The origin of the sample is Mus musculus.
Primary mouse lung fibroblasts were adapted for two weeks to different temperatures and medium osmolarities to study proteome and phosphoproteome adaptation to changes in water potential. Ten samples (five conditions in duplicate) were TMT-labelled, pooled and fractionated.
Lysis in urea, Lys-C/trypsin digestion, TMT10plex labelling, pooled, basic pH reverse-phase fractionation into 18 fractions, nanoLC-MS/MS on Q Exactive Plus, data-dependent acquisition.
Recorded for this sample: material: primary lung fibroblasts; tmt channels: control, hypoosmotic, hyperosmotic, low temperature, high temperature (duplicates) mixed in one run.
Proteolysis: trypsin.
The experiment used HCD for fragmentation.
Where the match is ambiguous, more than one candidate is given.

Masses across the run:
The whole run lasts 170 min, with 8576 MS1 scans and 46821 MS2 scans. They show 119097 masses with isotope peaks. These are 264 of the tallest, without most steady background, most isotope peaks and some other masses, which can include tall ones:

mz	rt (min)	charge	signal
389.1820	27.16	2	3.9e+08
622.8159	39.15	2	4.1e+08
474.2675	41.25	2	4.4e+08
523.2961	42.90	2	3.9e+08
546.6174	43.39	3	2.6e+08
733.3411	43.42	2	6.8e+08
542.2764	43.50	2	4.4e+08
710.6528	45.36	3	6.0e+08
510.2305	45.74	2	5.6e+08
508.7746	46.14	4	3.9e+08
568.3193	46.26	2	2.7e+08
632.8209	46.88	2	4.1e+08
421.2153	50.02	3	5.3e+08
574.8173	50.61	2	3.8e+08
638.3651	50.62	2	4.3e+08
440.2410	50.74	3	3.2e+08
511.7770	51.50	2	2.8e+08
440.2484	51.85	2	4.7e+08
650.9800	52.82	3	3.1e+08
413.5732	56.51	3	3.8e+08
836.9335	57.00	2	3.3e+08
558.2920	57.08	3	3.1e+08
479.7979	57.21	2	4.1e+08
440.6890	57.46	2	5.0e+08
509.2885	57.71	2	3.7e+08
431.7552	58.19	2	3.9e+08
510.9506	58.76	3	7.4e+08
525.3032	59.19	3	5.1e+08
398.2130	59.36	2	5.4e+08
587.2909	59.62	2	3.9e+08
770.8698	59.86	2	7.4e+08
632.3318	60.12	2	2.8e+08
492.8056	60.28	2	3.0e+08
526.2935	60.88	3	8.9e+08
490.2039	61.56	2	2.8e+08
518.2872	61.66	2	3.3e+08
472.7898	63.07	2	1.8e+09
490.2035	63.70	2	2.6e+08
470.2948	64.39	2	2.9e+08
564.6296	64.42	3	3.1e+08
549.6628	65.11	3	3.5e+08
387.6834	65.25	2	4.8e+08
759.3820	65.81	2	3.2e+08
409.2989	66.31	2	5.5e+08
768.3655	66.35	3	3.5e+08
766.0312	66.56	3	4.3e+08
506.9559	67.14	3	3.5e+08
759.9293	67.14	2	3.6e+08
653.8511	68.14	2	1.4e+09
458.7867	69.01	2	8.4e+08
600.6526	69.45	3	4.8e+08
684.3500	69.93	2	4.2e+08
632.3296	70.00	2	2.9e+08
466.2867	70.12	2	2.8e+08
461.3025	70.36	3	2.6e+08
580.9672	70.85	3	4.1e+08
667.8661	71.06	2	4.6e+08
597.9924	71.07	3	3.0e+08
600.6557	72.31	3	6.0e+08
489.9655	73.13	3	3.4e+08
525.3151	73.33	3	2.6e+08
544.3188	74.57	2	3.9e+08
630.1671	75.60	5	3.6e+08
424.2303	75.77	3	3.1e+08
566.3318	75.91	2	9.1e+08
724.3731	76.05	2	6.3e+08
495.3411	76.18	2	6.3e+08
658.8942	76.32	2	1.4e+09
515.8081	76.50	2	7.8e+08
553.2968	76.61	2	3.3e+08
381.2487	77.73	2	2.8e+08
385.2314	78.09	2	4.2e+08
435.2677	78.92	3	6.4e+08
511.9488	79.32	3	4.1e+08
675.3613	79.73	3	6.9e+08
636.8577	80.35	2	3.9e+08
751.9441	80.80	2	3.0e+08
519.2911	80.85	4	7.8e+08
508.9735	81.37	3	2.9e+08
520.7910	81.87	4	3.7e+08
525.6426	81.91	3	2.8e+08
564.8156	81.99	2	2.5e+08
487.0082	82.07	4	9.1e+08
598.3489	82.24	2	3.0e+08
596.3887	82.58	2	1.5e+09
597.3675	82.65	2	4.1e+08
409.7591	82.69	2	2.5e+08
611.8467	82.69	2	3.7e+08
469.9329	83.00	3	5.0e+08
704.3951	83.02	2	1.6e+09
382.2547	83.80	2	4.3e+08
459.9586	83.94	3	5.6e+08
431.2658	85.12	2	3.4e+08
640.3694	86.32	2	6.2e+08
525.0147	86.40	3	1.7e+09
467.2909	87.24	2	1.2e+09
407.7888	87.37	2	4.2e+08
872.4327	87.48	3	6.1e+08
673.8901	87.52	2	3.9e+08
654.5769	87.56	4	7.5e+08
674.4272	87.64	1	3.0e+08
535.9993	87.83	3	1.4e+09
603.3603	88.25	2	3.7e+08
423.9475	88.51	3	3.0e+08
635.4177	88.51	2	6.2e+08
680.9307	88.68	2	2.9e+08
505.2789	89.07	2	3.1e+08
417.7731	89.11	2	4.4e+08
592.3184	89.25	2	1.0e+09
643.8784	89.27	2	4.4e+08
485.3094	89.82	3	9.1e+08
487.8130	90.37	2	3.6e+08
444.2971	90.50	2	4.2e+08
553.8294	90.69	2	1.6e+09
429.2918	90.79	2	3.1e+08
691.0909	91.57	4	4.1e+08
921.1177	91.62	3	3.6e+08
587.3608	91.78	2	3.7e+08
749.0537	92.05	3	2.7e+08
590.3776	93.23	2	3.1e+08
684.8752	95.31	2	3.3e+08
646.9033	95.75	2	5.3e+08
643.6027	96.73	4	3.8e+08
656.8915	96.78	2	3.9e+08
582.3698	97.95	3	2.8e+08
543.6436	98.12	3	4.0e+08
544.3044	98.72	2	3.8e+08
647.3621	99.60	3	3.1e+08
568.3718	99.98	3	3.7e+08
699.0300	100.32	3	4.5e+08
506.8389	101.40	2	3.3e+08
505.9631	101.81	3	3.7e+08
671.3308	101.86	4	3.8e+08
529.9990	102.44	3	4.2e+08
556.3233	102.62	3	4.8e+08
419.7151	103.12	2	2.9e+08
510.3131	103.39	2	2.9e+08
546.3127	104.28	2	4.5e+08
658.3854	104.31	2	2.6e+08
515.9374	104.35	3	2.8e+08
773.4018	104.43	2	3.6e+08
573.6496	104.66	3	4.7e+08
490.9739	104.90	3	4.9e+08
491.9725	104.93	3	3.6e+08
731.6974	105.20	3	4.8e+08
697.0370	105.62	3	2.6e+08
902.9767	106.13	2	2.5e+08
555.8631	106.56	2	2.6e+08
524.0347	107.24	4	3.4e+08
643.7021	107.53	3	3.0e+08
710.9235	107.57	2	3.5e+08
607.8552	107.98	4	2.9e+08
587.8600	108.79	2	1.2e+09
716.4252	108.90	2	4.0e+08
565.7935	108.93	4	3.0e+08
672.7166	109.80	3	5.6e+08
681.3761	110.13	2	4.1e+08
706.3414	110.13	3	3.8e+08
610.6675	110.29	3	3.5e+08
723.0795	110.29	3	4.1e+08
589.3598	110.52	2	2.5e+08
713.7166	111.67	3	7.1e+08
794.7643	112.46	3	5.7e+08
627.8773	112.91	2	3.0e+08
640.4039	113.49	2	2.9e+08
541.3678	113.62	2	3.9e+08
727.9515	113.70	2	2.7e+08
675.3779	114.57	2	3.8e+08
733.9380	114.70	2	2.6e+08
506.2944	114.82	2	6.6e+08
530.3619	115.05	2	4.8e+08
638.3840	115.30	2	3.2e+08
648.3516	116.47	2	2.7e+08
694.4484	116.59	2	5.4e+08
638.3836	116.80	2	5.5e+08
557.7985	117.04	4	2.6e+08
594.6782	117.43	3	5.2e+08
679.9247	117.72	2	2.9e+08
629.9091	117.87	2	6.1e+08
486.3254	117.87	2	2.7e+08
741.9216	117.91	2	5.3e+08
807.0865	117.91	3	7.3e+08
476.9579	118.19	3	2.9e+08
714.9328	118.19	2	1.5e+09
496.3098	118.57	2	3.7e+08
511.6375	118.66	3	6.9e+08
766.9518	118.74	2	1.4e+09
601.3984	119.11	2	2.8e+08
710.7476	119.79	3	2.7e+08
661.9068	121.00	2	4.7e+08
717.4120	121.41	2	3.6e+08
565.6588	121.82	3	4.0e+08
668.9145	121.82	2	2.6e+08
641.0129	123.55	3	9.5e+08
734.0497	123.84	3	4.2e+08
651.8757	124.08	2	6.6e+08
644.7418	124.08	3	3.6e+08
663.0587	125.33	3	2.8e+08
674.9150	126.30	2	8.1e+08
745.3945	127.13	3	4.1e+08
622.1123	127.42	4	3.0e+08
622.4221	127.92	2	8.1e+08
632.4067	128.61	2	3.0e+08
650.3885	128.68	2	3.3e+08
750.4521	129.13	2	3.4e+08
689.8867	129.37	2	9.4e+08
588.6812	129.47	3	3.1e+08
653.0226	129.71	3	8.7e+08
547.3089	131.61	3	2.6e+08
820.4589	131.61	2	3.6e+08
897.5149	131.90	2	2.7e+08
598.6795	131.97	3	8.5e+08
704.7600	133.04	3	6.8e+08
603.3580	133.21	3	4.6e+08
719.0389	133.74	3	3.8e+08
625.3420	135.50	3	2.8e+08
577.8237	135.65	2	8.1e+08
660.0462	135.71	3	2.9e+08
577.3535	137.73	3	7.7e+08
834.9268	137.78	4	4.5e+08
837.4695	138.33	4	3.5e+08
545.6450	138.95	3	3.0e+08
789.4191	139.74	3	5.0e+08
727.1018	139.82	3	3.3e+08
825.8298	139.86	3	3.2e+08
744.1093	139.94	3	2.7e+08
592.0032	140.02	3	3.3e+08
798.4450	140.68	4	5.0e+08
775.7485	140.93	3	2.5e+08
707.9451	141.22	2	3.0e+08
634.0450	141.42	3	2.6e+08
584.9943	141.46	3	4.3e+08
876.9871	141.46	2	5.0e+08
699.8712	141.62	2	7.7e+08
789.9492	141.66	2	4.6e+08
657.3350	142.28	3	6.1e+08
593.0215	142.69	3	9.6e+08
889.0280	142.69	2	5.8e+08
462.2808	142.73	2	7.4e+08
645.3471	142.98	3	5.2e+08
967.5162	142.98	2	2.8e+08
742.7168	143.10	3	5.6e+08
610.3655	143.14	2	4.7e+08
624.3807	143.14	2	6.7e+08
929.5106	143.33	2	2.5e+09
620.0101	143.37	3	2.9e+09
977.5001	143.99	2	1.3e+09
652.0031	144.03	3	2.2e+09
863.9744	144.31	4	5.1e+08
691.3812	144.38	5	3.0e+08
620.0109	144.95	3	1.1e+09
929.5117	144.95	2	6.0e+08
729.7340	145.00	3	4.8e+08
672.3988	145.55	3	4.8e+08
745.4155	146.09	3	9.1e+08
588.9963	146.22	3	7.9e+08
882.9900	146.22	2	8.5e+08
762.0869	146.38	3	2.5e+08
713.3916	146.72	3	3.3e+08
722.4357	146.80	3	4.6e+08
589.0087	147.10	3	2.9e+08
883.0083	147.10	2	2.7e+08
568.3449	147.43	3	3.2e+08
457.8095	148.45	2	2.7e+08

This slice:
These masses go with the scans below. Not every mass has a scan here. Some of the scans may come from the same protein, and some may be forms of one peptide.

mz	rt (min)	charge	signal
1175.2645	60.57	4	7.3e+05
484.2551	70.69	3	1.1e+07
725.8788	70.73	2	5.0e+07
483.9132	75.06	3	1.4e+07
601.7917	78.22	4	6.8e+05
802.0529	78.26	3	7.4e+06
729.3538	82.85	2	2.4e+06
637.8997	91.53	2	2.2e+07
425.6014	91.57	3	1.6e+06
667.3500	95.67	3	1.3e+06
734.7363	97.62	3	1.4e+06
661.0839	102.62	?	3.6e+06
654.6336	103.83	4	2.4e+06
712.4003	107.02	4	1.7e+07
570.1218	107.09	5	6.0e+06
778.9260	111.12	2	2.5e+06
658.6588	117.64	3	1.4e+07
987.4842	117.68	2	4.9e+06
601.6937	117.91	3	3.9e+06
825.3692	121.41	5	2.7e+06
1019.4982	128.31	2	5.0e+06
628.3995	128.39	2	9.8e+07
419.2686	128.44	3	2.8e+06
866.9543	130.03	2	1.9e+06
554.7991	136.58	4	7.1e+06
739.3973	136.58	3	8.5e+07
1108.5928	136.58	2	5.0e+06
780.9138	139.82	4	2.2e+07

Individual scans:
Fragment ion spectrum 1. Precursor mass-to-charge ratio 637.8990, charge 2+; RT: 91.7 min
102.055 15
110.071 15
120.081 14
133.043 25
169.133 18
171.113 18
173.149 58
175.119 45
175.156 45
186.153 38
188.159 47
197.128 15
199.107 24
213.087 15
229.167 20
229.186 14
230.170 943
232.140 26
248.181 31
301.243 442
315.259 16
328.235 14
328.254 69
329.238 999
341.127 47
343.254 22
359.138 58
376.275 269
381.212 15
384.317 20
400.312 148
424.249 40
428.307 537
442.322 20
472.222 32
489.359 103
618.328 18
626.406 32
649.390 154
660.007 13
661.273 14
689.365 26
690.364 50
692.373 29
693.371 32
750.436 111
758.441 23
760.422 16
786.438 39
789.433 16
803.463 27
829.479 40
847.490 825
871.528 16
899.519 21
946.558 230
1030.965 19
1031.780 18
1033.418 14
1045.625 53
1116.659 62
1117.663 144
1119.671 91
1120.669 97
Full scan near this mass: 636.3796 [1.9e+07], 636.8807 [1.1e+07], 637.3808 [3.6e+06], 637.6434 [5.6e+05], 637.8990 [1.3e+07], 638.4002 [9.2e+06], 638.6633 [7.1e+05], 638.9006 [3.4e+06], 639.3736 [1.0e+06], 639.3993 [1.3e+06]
Peptide matches:
- [TMT6plex]-VVPTC[Carbamidomethyl]LK[TMT6plex] (very high)
Annotation:
ion	m/z
b1	329.238
cleaved tag	230.170
y5	847.490
b2	428.307
a1	301.243
y1	376.275
y6	946.558
y3	649.390
a2	400.312
y4	750.436
y2	489.359
PTC[Carbamidomethyl] internal	359.138
PTC[Carbamidomethyl]-H2O internal	341.127
y5-H2O	829.479
y5²⁺	424.249
b5	786.438
b4	626.406
PTC[Carbamidomethyl]L internal	472.222
imm C(cam)	133.043
PT internal	199.107
a5	758.441
b6	899.519
PT-CO internal	171.113
VP-CO internal	169.133
a6	871.528
VP internal	197.128

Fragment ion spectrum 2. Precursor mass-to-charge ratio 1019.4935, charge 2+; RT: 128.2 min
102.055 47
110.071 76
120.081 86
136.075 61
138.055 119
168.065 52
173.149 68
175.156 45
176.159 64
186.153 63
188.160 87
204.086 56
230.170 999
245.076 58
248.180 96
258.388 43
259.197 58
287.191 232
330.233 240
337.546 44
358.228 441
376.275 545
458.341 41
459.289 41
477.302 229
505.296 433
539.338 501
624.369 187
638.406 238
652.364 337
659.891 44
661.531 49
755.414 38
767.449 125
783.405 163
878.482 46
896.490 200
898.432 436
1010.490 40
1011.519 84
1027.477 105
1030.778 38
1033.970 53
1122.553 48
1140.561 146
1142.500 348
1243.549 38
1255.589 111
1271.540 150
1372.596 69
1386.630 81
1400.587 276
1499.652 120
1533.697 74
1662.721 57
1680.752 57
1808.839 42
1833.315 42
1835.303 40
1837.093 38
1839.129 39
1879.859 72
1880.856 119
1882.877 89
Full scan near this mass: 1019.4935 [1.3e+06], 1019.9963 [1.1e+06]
Peptide matches:
- [TMT6plex]-GAFFMDEDEEVYK[TMT6plex] (very high)
Annotation:
ion	m/z
cleaved tag	230.170
y1	376.275
y2	539.338
b2	358.228
b6	898.432
b3	505.296
b8	1142.500
b4	652.364
b10	1400.587
a2	330.233
y3	638.406
b1	287.191
a3	477.302
y5	896.490
a4	624.369
b5	783.405
b9	1271.540
y7	1140.561
y4	767.449
b11	1499.652
y8	1255.589
b7	1027.477
imm F	120.081
y6	1011.519
y9	1386.630
y10	1533.697
a10	1372.596
imm Y	136.075
DE internal	245.076
a1	259.197
b12	1662.721
y11	1680.752
y7-H2O	1122.553
imm E	102.055
y5-H2O	878.482
precursor-H2O²⁺	1010.490
a9	1243.549
a5	755.414

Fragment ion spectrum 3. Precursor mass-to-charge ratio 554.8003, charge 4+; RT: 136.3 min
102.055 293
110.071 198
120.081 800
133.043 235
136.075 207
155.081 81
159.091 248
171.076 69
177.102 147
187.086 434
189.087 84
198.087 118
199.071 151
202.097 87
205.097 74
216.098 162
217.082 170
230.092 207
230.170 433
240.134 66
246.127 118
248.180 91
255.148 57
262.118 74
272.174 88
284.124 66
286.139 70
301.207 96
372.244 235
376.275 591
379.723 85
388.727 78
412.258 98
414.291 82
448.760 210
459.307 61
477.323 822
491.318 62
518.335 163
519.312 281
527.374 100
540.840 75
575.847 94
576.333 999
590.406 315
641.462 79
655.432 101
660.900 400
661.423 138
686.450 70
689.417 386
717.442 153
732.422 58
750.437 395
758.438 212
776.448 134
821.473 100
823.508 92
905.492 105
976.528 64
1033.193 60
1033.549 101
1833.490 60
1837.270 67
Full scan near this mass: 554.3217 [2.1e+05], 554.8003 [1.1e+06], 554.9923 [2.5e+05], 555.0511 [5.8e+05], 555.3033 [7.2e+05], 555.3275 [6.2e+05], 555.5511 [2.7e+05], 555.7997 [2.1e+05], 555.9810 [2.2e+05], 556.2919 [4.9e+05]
Peptide matches:
- [TMT6plex]-AAFGLSEAGFNTAC[Carbamidomethyl]LTK[TMT6plex] (very high)
Annotation:
ion	m/z
b4	576.333
y2	477.323
imm F	120.081
y1	376.275
cleaved tag	230.170
y4	750.437
b5	689.417
y3	590.406
imm E	102.055
b3	519.312
b2	372.244
imm C(cam)	133.043
b6-H2O	758.438
SE internal	217.082
NT internal	216.098
SE-H2O internal	199.071
FG-CO internal	177.102
a5	661.423
b6	776.448
NT-H2O internal	198.087
b7	905.492
b9	1033.549
y5	821.473
b1	301.207
SE-CO internal	189.087
FG internal	205.097
FN internal	262.118
b8	976.528
a3	491.318
y4-H2O	732.422

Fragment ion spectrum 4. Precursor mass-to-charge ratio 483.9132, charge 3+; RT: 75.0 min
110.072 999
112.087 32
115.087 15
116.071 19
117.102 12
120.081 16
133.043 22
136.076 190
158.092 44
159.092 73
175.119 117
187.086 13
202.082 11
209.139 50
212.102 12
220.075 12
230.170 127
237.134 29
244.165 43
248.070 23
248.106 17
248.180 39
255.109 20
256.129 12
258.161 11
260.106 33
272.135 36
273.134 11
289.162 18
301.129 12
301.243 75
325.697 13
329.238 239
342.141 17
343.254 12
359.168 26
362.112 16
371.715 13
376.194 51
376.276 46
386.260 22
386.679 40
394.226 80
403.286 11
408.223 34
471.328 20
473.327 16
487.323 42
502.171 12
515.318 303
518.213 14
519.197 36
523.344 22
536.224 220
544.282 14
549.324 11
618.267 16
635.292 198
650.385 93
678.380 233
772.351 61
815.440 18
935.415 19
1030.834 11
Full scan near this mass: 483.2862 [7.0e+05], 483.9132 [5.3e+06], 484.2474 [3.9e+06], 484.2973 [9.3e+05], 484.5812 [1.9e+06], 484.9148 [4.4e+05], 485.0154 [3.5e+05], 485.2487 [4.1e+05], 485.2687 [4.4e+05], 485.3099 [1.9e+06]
Peptide matches:
- [TMT6plex]-VWYHVC[Carbamidomethyl]SNR (very high)
Annotation:
ion	m/z
imm H	110.072
b2	515.318
b1	329.238
b3	678.380
y4	536.224
y5	635.292
imm Y	136.076
cleaved tag	230.170
y1	175.119
a3	650.385
a1	301.243
imm W	159.092
y6	772.351
y3	376.194
HV-CO internal	209.139
y1-NH3	158.092
a2	487.323
y6²⁺	386.679
y4-NH3	519.197
y2-NH3	272.135
b4²⁺	408.223
VC[Carbamidomethyl] internal	260.106
imm R-NH3	112.087
HV internal	237.134
y3-NH3	359.168
C[Carbamidomethyl]S internal	248.070
imm C(cam)	133.043
y7	935.415
b4	815.440
y2	289.162
C[Carbamidomethyl]SN internal	362.112
y5-NH3	618.267
y4-H2O	518.213
YH internal	301.129
C[Carbamidomethyl]S-CO internal	220.075
SN internal	202.082
YH-CO internal	273.134

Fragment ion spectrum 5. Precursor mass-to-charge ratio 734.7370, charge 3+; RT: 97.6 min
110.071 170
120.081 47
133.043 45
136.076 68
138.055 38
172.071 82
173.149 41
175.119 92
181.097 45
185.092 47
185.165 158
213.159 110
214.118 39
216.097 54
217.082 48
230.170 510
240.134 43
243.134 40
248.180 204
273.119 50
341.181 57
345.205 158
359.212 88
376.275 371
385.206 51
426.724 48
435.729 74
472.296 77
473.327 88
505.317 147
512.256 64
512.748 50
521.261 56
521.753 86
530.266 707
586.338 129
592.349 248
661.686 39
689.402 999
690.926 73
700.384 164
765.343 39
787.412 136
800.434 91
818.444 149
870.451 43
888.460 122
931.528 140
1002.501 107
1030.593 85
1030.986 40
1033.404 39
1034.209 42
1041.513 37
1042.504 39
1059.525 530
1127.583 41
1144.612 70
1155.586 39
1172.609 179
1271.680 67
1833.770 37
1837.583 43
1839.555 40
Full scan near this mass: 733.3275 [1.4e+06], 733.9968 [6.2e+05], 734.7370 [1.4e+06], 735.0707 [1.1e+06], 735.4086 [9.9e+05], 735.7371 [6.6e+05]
Peptide matches:
- [TMT6plex]-ELNNSTNGIVIEPSEK[TMT6plex] (very high)
Annotation:
ion	m/z
y4	689.402
b8	1059.525
cleaved tag	230.170
y1	376.275
y3	592.349
b9	1172.609
b4	700.384
IV-CO internal	185.165
y4²⁺	345.205
y5	818.444
y2	505.317
y6	931.528
b5	787.412
b3	586.338
b6	888.460
IV internal	213.159
b7	1002.501
y5-H2O	800.434
b1	359.212
y7	1030.593
NG internal	172.071
b2	472.296
a9	1144.612
b10	1271.680
TN internal	216.097
TNG internal	273.119
SE internal	217.082
PS internal	185.092
b6-H2O	870.451
IE internal	243.134
b9-NH3	1155.586
b8-NH3	1042.504
b8-H2O	1041.513

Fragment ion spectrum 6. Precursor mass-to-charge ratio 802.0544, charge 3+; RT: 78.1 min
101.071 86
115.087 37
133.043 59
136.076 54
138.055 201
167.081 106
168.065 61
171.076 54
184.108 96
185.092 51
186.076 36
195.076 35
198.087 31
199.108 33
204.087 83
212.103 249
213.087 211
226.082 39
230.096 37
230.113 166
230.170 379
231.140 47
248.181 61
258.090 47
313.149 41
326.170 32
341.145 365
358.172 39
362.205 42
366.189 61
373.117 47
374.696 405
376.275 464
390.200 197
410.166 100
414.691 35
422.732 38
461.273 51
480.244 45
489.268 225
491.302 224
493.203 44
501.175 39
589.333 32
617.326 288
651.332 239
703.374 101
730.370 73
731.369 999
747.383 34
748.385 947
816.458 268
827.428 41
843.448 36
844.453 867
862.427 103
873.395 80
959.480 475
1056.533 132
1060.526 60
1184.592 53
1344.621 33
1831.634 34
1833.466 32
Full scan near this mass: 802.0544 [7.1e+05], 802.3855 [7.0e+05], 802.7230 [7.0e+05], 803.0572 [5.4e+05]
Peptide matches:
- [TMT6plex]-C[Carbamidomethyl]VQNLPDQC[Carbamidomethyl]TPNPC[Carbamidomethyl]DK[TMT6plex] (very high)
Annotation:
ion	m/z
b4	731.369
y4	748.385
b5	844.453
y6	959.480
y1	376.275
y4²⁺	374.696
cleaved tag	230.170
PDQ internal	341.145
b3	617.326
a5	816.458
PN internal	212.103
y3	651.332
b2	489.268
y2	491.302
PD internal	213.087
b1	390.200
b7	1056.533
y5	862.427
a4	703.374
PN-CO internal	184.108
imm Q	101.071
y4-H2O	730.370
y7	1060.526
imm C(cam)	133.043
b8	1184.592
a2	461.273
PD-CO internal	185.092
PC[Carbamidomethyl] internal	258.090
PC[Carbamidomethyl]D internal	373.117
y6²⁺	480.244
a1	362.205
b5-NH3	827.428
TPN internal	313.149
PDQC[Carbamidomethyl] internal	501.175
PC[Carbamidomethyl]-CO internal	230.096
b9	1344.621
TP internal	199.108
a3	589.333
y3²⁺	326.170

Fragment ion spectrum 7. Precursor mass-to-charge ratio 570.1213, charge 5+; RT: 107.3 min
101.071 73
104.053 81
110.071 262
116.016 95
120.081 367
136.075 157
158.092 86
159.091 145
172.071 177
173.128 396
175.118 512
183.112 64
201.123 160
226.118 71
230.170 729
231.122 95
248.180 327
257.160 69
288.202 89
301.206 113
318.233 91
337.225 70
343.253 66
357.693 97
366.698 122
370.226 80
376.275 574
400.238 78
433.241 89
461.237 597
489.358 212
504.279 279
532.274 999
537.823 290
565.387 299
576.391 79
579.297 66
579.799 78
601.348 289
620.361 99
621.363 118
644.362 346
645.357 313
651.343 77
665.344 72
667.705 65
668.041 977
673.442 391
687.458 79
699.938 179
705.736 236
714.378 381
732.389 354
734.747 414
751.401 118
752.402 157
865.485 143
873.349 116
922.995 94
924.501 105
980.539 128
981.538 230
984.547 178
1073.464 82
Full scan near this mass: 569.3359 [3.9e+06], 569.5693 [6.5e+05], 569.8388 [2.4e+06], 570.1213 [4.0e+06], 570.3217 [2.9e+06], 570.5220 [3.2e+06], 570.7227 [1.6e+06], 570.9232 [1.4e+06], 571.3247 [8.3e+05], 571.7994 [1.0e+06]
Peptide matches:
- [TMT6plex]-AC[Carbamidomethyl]ALSIAESC[Carbamidomethyl]RPGDK[TMT6plex]VPSIK[TMT6plex] (very high)
Annotation:
ion	m/z
b3	532.274
y14³⁺	668.041
cleaved tag	230.170
b2	461.237
y1	376.275
y16³⁺	734.747
LS-CO internal	173.128
y4	673.442
b5-H2O	714.378
b5	732.389
y13³⁺	644.362
b4	645.357
y6²⁺	565.387
y12³⁺	601.348
a3	504.279
y15³⁺	705.736
y2	489.358
y9²⁺	699.938
LS internal	201.123
b1	301.206
a2	433.241
y3	576.391
y4²⁺	337.225
LS-H2O internal	183.112

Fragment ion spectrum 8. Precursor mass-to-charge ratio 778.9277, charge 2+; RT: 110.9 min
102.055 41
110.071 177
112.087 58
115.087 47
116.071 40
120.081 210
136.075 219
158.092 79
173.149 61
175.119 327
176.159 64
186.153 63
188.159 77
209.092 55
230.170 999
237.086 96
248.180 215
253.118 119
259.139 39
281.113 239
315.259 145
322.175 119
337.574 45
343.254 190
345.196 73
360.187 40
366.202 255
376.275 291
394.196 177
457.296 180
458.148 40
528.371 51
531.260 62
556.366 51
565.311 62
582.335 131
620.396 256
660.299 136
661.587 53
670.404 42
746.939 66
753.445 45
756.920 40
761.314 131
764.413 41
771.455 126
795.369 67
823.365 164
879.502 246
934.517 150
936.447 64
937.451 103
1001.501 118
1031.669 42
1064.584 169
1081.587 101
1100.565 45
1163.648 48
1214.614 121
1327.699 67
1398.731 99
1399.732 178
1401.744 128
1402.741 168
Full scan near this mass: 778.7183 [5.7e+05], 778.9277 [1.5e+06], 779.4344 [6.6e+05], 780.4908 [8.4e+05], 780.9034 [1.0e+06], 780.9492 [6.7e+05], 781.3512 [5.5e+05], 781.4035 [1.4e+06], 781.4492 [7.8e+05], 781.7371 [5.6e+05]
Peptide matches:
- [TMT6plex]-LNVGGTYFVTTR (high)
Annotation:
ion	m/z
cleaved tag	230.170
y1	175.119
imm Y	136.075
imm F	120.081
b1	343.254
b2	457.296
b7	934.517
a1	315.259
b6	771.455
y11	1214.614
y9	1001.501
b8	1081.587
y1-NH3	158.092
imm R-NH3	112.087
b3	556.366
a3	528.371
b6-H2O	753.445
y10	1100.565
b5	670.404
y3-NH3	360.187
y2-NH3	259.139

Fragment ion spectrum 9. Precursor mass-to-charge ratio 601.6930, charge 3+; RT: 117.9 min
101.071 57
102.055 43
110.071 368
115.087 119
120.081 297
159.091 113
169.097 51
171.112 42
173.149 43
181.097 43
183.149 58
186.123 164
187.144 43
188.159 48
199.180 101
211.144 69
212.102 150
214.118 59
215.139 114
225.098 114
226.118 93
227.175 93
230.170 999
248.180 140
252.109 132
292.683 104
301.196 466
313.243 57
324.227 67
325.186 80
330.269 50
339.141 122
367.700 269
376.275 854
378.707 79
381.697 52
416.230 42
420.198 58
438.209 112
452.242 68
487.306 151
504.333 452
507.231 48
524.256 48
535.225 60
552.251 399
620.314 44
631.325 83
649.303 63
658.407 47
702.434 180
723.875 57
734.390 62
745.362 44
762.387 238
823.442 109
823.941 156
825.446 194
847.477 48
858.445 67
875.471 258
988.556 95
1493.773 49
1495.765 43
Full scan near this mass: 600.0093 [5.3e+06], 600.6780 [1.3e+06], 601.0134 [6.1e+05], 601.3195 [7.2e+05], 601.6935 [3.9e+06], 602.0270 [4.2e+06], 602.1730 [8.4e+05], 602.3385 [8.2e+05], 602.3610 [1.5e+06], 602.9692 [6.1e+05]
Peptide matches:
- NVSHNPLLLLTPQK[TMT6plex] (very high)
Annotation:
ion	m/z
cleaved tag	230.170
y1	376.275
y3²⁺	301.196
y2	504.333
b5	552.251
imm H	110.071
b8	875.471
b7	762.387
y4	702.434
a2	186.123
y2-NH3	487.306
NP internal	212.102
HN internal	252.109
SHN internal	339.141
LT internal	215.139
SH internal	225.098
b4	438.209
y3-NH3²⁺	292.683
LL-CO internal	199.180
b9	988.556
PQ internal	226.118
LL internal	227.175
NPL internal	325.186
PL internal	211.144
PLL internal	324.227
b8-NH3	858.445
b6	649.303
a7	734.390
b5-NH3	535.225
b2	214.118
b4-H2O	420.198
PL-CO internal	183.149
imm Q	101.071
b7²⁺	381.697
a5	524.256
a8	847.477
b7-NH3	745.362
LT-CO internal	187.144

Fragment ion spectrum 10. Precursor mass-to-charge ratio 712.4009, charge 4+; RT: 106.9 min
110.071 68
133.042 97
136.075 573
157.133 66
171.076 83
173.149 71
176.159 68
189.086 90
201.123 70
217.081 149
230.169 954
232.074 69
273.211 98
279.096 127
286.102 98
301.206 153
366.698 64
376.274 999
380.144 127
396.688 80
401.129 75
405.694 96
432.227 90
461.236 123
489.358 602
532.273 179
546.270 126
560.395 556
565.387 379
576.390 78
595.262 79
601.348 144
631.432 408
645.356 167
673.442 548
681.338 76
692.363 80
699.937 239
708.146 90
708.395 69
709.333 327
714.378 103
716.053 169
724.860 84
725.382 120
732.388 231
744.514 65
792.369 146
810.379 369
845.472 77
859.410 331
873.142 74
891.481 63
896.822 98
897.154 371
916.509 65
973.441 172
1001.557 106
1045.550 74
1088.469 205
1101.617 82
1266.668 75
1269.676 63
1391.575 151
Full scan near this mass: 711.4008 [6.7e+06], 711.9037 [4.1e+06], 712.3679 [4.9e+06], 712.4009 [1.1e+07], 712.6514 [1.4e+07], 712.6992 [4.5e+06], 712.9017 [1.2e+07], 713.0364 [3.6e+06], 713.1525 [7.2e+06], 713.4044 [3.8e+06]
The same neutral mass as scan 7, at another charge and at about the same time. Recurring here: that scan's b5, y1, y2, y3, y4, y6²⁺, y9²⁺ and y12³⁺.
Peptide matches:
- [TMT6plex]-AC[Carbamidomethyl]ALSIAESC[Carbamidomethyl]RPGDK[TMT6plex]VPSIK[TMT6plex] (very high)
Annotation:
ion	m/z
y1	376.274
cleaved tag	230.169
y2	489.358
y4	673.442
y6²⁺	565.387
b14²⁺	859.410
y9²⁺	699.937
b5	732.388
b3	532.273
b4	645.356
b1	301.206
ES internal	217.081
y12³⁺	601.348
b2	461.236
b16³⁺	725.382
y14²⁺	1001.557
b5-H2O	714.378
a1	273.211
imm C(cam)	133.042
precursor-NH3⁴⁺	708.146
ES-CO internal	189.086
b11²⁺	724.860
y16²⁺	1101.617
b15³⁺	692.363
y3	576.390
b6	845.472
b8	1045.550
LS internal	201.123
precursor-NH3⁴⁺+i	708.395
C[Carbamidomethyl]A internal	232.074
b7	916.509
Probably co-isolated: [TMT6plex]-SDGGYTYDTSDLAAIK[TMT6plex], charge 3, m/z 712.37; its peaks: b2 432.227, b4 546.270, y3 560.395, y4 631.432, b5 709.333, y5 744.514, b6 810.379, b7 973.441, b8 1088.469, b11 1391.575

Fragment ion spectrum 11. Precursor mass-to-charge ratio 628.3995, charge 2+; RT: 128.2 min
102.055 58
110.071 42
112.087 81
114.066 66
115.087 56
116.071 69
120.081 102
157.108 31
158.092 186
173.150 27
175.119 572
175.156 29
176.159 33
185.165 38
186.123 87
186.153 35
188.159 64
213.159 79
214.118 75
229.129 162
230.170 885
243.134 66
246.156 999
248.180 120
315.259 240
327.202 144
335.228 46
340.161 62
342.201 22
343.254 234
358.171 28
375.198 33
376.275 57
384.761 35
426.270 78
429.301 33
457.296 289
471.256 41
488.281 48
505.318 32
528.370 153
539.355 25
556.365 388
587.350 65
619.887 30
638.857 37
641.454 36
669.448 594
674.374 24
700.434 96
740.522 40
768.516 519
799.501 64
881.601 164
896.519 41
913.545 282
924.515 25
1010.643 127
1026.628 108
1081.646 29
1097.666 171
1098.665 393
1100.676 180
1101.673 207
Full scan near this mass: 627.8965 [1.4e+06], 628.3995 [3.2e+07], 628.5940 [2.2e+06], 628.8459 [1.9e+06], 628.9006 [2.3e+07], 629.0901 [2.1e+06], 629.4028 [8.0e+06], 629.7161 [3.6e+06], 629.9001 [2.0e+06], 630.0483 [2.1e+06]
Peptide matches:
- [TMT6plex]-INVLVLEAR (very high)
Annotation:
ion	m/z
y2	246.156
cleaved tag	230.170
b4	669.448
y1	175.119
b5	768.516
b3	556.365
b2	457.296
y8	913.545
a1	315.259
b1	343.254
y1-NH3	158.092
b6	881.601
y2-NH3	229.129
a3	528.370
NVL internal	327.202
b7	1010.643
y6	700.434
NV-CO internal	186.123
imm R-NH3	112.087
VL internal	213.159
NVLV internal	426.270
NV internal	214.118
LE internal	243.134
y5	587.350
y7	799.501
imm E	102.055
y4	488.281
y4-NH3	471.256
y8-NH3	896.519
a5	740.522
VL-CO internal	185.165
a4	641.454
y3	375.198
a2	429.301
y1-H2O	157.108
precursor-NH3²⁺	619.887
y3-NH3	358.171
VLE internal	342.201

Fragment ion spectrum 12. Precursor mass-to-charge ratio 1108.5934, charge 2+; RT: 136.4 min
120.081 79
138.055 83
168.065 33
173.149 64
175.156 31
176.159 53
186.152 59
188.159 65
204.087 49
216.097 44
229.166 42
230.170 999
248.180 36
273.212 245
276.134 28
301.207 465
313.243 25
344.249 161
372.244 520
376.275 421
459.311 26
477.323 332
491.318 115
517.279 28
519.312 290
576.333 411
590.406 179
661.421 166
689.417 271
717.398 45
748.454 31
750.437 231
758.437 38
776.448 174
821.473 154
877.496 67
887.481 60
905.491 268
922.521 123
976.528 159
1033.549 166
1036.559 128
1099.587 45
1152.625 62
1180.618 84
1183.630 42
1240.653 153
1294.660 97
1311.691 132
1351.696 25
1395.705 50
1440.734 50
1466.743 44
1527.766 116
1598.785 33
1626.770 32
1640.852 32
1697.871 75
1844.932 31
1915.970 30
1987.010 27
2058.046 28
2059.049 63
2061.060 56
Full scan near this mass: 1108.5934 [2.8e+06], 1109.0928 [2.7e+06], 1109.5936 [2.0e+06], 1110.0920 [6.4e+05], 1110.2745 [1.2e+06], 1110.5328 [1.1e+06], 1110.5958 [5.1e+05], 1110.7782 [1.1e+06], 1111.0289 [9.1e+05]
Same neutral mass as scan 3, in a different charge state and at about the same time. Recurring here: scan 3's b7, b8, b9, y1, y2, y3, y4 and y5.
Peptide matches:
- [TMT6plex]-AAFGLSEAGFNTAC[Carbamidomethyl]LTK[TMT6plex] (very high)
Annotation:
ion	m/z
cleaved tag	230.170
b2	372.244
b1	301.207
y1	376.275
b4	576.333
y2	477.323
b3	519.312
b5	689.417
b7	905.491
a1	273.212
y4	750.437
y3	590.406
b6	776.448
b9	1033.549
a5	661.421
a2	344.249
b8	976.528
y5	821.473
y9	1240.653
y10	1311.691
y7	1036.559
y6	922.521
y12	1527.766
a3	491.318
b11	1294.660
b10	1180.618
imm F	120.081
y14	1697.871
a7	877.496
a10	1152.625
b7-H2O	887.481
b12	1395.705
y11	1440.734
precursor-H2O²⁺	1099.587
b13	1466.743
NT internal	216.097
y8	1183.630
b6-H2O	758.437
a14	1598.785
b14	1626.770
y13	1640.852
a6	748.454
y15	1844.932
y16	1915.970
AFG internal	276.134
y2-H2O	459.311

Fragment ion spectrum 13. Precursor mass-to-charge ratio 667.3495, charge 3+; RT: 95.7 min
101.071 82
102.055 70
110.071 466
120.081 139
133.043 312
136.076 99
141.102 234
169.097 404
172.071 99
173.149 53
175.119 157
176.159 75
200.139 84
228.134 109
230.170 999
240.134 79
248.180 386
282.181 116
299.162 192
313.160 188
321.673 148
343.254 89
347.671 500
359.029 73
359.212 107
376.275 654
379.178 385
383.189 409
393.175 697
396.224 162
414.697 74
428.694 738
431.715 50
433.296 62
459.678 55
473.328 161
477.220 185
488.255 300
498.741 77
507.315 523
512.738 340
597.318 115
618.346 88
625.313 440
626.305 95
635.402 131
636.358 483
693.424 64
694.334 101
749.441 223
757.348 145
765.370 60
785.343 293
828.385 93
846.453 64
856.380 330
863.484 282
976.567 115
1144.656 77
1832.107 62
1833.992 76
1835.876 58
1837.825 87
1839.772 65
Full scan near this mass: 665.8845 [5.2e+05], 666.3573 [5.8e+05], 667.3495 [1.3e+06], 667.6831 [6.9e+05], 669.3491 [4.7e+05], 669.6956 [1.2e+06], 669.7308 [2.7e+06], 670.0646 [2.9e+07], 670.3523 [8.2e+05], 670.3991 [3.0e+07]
Peptide matches:
- [TMT6plex]-EEHC[Carbamidomethyl]APALNLEMK[TMT6plex] (very high)
Annotation:
ion	m/z
cleaved tag	230.170
b5²⁺	428.694
b4²⁺	393.175
y1	376.275
y2	507.315
y3	636.358
imm H	110.071
b3	625.313
AP internal	169.097
b7²⁺	512.738
b5	856.380
imm C(cam)	133.043
b2	488.255
b4	785.343
y5	863.484
AP-CO internal	141.102
y4	749.441
b3²⁺	313.160
b6²⁺	477.220
PALN internal	396.224
a4	757.348
PAL internal	282.181
y6	976.567
a3	597.318
LN internal	228.134
b1	359.212
b9²⁺	626.305
a5	828.385
y3-H2O	618.346
LN-CO internal	200.139
APA internal	240.134
y8	1144.656
imm E	102.055
y5-NH3	846.453

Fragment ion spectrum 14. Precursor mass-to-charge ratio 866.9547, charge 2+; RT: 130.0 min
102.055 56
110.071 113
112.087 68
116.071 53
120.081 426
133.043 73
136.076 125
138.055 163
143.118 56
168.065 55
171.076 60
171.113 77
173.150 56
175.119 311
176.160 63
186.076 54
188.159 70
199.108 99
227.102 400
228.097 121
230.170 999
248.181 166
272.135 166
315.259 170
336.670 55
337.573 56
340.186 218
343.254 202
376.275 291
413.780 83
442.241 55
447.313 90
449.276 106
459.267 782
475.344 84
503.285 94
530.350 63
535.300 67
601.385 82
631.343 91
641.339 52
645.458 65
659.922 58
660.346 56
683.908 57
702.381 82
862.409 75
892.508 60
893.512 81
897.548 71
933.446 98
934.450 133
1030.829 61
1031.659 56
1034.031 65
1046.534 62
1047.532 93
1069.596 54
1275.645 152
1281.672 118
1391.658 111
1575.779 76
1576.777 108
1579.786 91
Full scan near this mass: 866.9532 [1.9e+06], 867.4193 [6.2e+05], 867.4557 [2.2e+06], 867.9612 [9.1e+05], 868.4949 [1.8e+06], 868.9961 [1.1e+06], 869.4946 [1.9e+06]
Peptide matches:
- [TMT6plex]-LC[Carbamidomethyl]QAC[Carbamidomethyl]ALLDGLNR (very high)
Annotation:
ion	m/z
cleaved tag	230.170
y4	459.267
y1	175.119
b1	343.254
a1	315.259
y2-NH3	272.135
b6	933.446
b2	503.285
b3	631.343
b4	702.381
b5	862.409
imm C(cam)	133.043
imm R-NH3	112.087
b7	1046.534
y4-NH3	442.241

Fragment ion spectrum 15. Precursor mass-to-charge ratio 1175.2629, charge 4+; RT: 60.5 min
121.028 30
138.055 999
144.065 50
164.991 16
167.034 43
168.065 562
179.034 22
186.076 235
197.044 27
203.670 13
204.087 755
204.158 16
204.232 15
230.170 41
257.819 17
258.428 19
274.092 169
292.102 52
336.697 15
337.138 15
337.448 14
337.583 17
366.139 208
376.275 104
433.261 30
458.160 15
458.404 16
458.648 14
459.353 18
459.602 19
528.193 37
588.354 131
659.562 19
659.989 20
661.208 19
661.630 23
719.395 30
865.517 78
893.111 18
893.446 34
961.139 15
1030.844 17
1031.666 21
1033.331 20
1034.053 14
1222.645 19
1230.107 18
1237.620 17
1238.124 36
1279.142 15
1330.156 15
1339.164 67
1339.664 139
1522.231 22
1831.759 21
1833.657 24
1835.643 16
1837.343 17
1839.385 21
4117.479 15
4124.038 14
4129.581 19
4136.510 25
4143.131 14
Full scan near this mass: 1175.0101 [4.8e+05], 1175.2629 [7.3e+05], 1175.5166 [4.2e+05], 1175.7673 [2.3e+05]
Peptide matches:
- [TMT6plex]-YK[TMT6plex]DGAGGDNSSSSAMPDK[TMT6plex] carrying about 2223 Da of N-glycan of unsettled composition, taking the precursor as the M+1 isotope peak (high)
Annotation:
ion	m/z
ox HexNAc fragment	138.055
ox HexNAc	204.087
ox HexNAc-2H2O	168.065
ox HexNAc-H2O	186.076
ox HexHexNAc	366.139
Y1²⁺+i	1339.664
y3	588.354
y1	376.275
b3	865.517
Y1²⁺	1339.164
ox HexNAc fragment	144.065
cleaved tag	230.170
ox Hex2HexNAc	528.193
Y0²⁺+i	1238.124
Y1³⁺+i	893.446
b3²⁺	433.261
y4	719.395
b8	1222.645
Y1³⁺	893.111
Y0²⁺	1237.620

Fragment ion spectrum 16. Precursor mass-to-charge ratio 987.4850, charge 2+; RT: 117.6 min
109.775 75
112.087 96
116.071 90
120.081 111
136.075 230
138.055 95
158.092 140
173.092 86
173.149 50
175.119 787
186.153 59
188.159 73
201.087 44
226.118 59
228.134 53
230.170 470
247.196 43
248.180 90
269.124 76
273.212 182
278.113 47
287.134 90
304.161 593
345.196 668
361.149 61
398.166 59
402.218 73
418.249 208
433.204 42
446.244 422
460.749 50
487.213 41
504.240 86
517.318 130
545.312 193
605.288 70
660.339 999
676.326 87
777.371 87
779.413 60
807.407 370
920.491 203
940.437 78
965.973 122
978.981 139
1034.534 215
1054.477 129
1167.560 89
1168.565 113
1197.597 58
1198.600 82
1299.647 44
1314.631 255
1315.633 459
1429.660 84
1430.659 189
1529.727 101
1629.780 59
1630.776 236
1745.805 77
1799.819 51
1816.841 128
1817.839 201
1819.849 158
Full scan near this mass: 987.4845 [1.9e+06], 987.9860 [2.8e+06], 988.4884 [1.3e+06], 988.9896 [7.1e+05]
Peptide matches:
- [TMT6plex]-DTVDFLNYTATAEER (very high)
Annotation:
ion	m/z
b4	660.339
y1	175.119
b1	345.196
y2	304.161
cleaved tag	230.170
b2	446.244
b5	807.407
y11	1314.631
imm Y	136.075
b7	1034.534
a2	418.249
b6	920.491
b3	545.312
y1-NH3	158.092
a3	517.318
y9	1054.477
y10+i	1168.565
imm F	120.081
imm R-NH3	112.087
y2-NH3	287.134
y10	1167.560
y6	676.326
y7	777.371
TA internal	173.092
y4	504.240
y12	1429.660
b8+i	1198.600
y8	940.437
y5	605.288
a5	779.413
y14	1629.780
b8	1197.597
LN internal	228.134
NY internal	278.113
AE internal	201.087
y3	433.204
y4-NH3	487.213

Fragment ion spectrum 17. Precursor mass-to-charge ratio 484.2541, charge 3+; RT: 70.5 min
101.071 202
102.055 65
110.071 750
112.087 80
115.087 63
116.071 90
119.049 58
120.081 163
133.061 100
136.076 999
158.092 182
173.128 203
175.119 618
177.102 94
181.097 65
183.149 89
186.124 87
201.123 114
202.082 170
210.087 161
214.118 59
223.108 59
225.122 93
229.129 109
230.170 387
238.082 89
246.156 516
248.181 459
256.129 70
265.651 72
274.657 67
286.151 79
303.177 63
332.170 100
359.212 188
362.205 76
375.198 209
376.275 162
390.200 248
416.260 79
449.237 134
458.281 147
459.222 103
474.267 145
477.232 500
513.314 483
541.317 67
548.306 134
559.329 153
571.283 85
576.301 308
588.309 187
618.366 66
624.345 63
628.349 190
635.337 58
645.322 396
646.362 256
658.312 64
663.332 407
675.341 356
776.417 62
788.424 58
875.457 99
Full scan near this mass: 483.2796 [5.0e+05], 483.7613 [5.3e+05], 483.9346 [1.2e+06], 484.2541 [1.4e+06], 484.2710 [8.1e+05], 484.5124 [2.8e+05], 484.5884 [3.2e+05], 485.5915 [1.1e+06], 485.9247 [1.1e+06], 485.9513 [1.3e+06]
Peptide matches:
- [TMT6plex]-C[Carbamidomethyl]SVSLSNVEAR (very high)
Annotation:
ion	m/z
y1	175.119
y2	246.156
b2	477.232
b4	663.332
b4-H2O	645.322
cleaved tag	230.170
y6	675.341
b3	576.301
b1	390.200
y3	375.198
SL-CO internal	173.128
y5	588.309
y1-NH3	158.092
SN internal	202.082
y4	474.267
a2	449.237
a3	548.306
SL internal	201.123
y2-NH3	229.129
b2-H2O	459.222
y8	875.457
NV-CO internal	186.124
y5-NH3	571.283
imm R-NH3	112.087
a1	362.205
imm E	102.055
y6-NH3	658.312
b5	776.417
NV internal	214.118
a4	635.337
y7	788.424

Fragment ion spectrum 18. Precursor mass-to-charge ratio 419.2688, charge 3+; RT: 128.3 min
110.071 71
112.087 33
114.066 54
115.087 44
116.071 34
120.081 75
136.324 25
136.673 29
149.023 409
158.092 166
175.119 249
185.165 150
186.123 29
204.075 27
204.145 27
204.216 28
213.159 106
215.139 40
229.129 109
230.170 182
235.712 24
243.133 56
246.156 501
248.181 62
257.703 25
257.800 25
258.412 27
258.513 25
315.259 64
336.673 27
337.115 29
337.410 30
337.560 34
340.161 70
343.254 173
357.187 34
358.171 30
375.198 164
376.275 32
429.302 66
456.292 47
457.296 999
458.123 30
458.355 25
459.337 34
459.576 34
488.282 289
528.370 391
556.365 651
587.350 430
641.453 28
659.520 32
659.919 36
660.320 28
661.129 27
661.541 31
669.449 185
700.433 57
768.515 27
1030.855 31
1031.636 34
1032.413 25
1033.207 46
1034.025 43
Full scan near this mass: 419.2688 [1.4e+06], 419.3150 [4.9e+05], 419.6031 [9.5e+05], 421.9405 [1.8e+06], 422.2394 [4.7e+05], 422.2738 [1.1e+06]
The same neutral mass as scan 11, in a different charge state and at about the same time. The peaks in common include scan 11's b4, b5, y1, y2, y3, y4, y5 and y6.
Peptide matches:
- [TMT6plex]-INVLVLEAR (very high)
Annotation:
ion	m/z
b2	457.296
b3	556.365
y2	246.156
y5	587.350
a3	528.370
y4	488.282
y1	175.119
b4	669.449
cleaved tag	230.170
b1	343.254
y1-NH3	158.092
y3	375.198
VL-CO internal	185.165
y2-NH3	229.129
VL internal	213.159
a2	429.302
a1	315.259
y6	700.433
LE internal	243.133
LE-CO internal	215.139
y3-H2O	357.187
imm R-NH3	112.087
y3-NH3	358.171
a4	641.453
b5	768.515

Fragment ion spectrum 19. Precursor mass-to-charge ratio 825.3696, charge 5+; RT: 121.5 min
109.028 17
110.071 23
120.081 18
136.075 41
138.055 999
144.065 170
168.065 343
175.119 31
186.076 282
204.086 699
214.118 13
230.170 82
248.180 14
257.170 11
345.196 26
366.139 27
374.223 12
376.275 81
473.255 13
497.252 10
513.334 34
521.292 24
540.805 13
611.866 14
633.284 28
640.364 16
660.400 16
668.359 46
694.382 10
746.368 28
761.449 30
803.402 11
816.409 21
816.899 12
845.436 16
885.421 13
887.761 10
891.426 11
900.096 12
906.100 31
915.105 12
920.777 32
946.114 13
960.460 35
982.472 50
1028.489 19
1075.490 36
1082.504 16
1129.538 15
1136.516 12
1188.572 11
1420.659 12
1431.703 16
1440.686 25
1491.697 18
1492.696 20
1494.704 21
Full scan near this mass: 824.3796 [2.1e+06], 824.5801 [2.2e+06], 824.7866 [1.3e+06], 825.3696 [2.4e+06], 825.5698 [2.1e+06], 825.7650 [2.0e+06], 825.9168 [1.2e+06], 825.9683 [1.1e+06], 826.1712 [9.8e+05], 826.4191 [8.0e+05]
Peptide matches: unassigned

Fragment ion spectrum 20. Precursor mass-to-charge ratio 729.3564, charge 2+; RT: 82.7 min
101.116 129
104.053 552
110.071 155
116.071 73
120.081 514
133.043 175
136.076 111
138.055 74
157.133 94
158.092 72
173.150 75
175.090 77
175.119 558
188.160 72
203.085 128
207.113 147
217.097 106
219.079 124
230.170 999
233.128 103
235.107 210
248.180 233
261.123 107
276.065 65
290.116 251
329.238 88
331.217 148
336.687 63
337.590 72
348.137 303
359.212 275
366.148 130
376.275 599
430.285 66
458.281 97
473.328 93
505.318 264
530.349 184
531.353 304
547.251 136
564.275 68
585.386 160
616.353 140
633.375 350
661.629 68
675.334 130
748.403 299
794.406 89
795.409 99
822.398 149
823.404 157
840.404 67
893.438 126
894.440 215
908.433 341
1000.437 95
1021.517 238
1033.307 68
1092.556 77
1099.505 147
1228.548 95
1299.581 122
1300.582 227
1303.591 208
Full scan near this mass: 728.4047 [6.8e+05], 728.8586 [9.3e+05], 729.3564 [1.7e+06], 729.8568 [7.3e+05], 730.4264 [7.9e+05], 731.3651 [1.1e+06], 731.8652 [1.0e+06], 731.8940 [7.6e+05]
Peptide matches:
- FSMALC[Carbamidomethyl]DQEK[TMT6plex] (high)
Annotation:
ion	m/z
cleaved tag	230.170
y1	376.275
imm M	104.053
imm F	120.081
y3	633.375
y5	908.433
b3-H2O	348.137
y4	748.403
y2	505.318
SMA internal	290.116
y6	1021.517
b2	235.107
imm C(cam)	133.043
a2	207.113
y3-NH3	616.353
b3	366.148
b2-H2O	217.097
y7	1092.556

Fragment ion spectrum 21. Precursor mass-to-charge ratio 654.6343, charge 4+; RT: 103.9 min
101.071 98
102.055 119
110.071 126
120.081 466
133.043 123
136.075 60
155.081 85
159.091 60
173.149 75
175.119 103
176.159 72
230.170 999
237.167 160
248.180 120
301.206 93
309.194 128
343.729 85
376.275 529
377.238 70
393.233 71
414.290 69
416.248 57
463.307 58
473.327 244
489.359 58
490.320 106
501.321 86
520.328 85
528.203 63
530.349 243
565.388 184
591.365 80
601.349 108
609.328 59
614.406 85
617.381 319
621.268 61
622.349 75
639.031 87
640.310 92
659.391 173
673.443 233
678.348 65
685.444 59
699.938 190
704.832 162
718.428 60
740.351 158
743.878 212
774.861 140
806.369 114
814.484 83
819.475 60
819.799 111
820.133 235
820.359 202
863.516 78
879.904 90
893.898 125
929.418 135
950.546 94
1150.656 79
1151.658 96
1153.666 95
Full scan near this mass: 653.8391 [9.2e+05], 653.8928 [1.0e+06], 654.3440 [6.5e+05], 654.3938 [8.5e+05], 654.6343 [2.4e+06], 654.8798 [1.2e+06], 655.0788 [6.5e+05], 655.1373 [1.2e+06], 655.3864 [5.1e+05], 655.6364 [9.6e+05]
Relative to scan 7, this peptide measures about 231.06 Da lighter. Recurring here: that scan's b1, y1, y2, y4, y6²⁺, y9²⁺ and y12³⁺. Moved by the same mass: scan 7's b4 to 414.290 (b2 here), b5 to 501.321 (b3 here).
Peptide matches:
- [TMT6plex]-ALSIAESC[Carbamidomethyl]RPGDK[TMT6plex]VPSIK[TMT6plex] (very high)
Annotation:
ion	m/z
cleaved tag	230.170
y1	376.275
a3	473.327
y4	673.443
b12²⁺	743.878
y9²⁺	699.938
y6²⁺	565.388
imm C(cam)	133.043
imm E	102.055
y12³⁺	601.349
b1	301.206
b3	501.321
b4	614.406
b6	814.484
b2	414.290
b5	685.444
b9²⁺	609.328
y2	489.359

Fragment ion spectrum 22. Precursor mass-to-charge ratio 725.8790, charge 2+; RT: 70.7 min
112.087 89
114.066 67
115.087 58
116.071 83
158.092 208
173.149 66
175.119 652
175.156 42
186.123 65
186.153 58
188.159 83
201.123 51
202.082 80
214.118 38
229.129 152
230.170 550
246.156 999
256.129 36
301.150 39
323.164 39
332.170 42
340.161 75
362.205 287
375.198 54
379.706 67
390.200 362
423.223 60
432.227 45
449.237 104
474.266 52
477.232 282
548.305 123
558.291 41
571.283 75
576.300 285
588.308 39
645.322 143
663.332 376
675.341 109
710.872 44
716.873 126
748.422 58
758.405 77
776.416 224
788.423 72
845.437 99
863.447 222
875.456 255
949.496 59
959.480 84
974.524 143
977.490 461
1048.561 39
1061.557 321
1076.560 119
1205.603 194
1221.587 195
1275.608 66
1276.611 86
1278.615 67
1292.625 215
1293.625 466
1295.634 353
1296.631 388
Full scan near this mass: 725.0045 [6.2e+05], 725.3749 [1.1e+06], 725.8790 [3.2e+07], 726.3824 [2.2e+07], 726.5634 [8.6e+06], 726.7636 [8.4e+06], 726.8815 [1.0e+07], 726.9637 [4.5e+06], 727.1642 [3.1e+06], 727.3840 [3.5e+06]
The same neutral mass as scan 17, in a different charge state and at about the same time. The peaks in common include that scan's y1, y2, y3, y4, y5, y6, y7 and y8.
Peptide matches:
- [TMT6plex]-C[Carbamidomethyl]SVSLSNVEAR (very high)
Annotation:
ion	m/z
y2	246.156
y1	175.119
cleaved tag	230.170
b7	977.490
b4	663.332
b1	390.200
y10	1061.557
a1	362.205
b3	576.300
b2	477.232
y8	875.456
b5	776.416
b6	863.447
y1-NH3	158.092
b9	1205.603
y2-NH3	229.129
y9	974.524
b4-H2O	645.322
precursor-H2O²⁺	716.873
a3	548.305
b8	1076.560
y6	675.341
a2	449.237
b6-H2O	845.437
imm R-NH3	112.087
b7-H2O	959.480
SN internal	202.082
b5-H2O	758.405
y5-NH3	571.283
y7	788.423
NV-CO internal	186.123
a7	949.496
a5	748.422
y3	375.198
y4	474.266
SL internal	201.123
b3-H2O	558.291
SNV internal	301.150
y5	588.308
a8	1048.561
NV internal	214.118

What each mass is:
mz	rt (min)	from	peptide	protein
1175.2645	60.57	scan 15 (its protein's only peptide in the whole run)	[TMT6plex]-YK[TMT6plex]DGAGGDNSSSSAMPDK[TMT6plex] carrying about 2223 Da of N-glycan of unsettled composition, taking the precursor as the M+1 isotope peak	Prss23 (rests on one peptide)
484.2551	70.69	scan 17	[TMT6plex]-C[Carbamidomethyl]SVSLSNVEAR	Pla2g4a
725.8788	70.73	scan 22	[TMT6plex]-C[Carbamidomethyl]SVSLSNVEAR	Pla2g4a
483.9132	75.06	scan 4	[TMT6plex]-VWYHVC[Carbamidomethyl]SNR	Ddx1
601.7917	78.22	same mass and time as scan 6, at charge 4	[TMT6plex]-C[Carbamidomethyl]VQNLPDQC[Carbamidomethyl]TPNPC[Carbamidomethyl]DK[TMT6plex]	Gas6
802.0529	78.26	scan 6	[TMT6plex]-C[Carbamidomethyl]VQNLPDQC[Carbamidomethyl]TPNPC[Carbamidomethyl]DK[TMT6plex]	Gas6
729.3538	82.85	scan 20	FSMALC[Carbamidomethyl]DQEK[TMT6plex]	Pla2g4a
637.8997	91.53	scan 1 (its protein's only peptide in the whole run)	[TMT6plex]-VVPTC[Carbamidomethyl]LK[TMT6plex]	Irf3 (rests on one peptide)
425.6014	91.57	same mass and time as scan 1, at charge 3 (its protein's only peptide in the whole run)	[TMT6plex]-VVPTC[Carbamidomethyl]LK[TMT6plex]	Irf3 (rests on one peptide)
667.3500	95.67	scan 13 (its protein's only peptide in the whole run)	[TMT6plex]-EEHC[Carbamidomethyl]APALNLEMK[TMT6plex]	Ric1 (rests on one peptide)
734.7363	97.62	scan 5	[TMT6plex]-ELNNSTNGIVIEPSEK[TMT6plex]	Kctd2
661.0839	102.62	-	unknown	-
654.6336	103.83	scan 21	[TMT6plex]-ALSIAESC[Carbamidomethyl]RPGDK[TMT6plex]VPSIK[TMT6plex]	Sdha
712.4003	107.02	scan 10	[TMT6plex]-AC[Carbamidomethyl]ALSIAESC[Carbamidomethyl]RPGDK[TMT6plex]VPSIK[TMT6plex]	Sdha
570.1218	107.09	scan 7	[TMT6plex]-AC[Carbamidomethyl]ALSIAESC[Carbamidomethyl]RPGDK[TMT6plex]VPSIK[TMT6plex]	Sdha
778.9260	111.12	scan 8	[TMT6plex]-LNVGGTYFVTTR	Kctd2
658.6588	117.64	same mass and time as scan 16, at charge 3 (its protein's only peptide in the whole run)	[TMT6plex]-DTVDFLNYTATAEER	Eps8 (rests on one peptide)
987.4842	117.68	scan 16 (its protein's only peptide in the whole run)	[TMT6plex]-DTVDFLNYTATAEER	Eps8 (rests on one peptide)
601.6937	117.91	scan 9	NVSHNPLLLLTPQK[TMT6plex]	Pla2g4a
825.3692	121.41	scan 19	unknown	-
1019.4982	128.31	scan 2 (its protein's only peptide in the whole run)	[TMT6plex]-GAFFMDEDEEVYK[TMT6plex]	Mfap1a (rests on one peptide)
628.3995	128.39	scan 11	[TMT6plex]-INVLVLEAR	Maoa
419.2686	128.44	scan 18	[TMT6plex]-INVLVLEAR	Maoa
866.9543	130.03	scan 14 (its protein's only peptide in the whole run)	[TMT6plex]-LC[Carbamidomethyl]QAC[Carbamidomethyl]ALLDGLNR	Ctu1 (rests on one peptide)
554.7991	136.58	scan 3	[TMT6plex]-AAFGLSEAGFNTAC[Carbamidomethyl]LTK[TMT6plex]	Sdha
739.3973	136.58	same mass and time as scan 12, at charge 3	[TMT6plex]-AAFGLSEAGFNTAC[Carbamidomethyl]LTK[TMT6plex]	Sdha
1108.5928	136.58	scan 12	[TMT6plex]-AAFGLSEAGFNTAC[Carbamidomethyl]LTK[TMT6plex]	Sdha
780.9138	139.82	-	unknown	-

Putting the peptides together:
- Scans 3, 7, 10, 12 and 21: 3 peptides of Succinate dehydrogenase [ubiquinone] flavoprotein subunit, mitochondrial (Sdha, Q8K2B3). These scans cover residues 76-92 and 466-485 of its 664 residues.
- Scans 5 and 8: 2 peptides of Potassium channel tetramerisation domain containing 2 (Kctd2, A2A9V9). These scans cover residues 76-87 and 237-252 of its 338 residues.
- Scans 9, 17, 20 and 22: 3 peptides of Cytosolic phospholipase A2 (Pla2g4a, P47713). These scans cover residues 146-155, 258-271 and 725-735 of its 748 residues.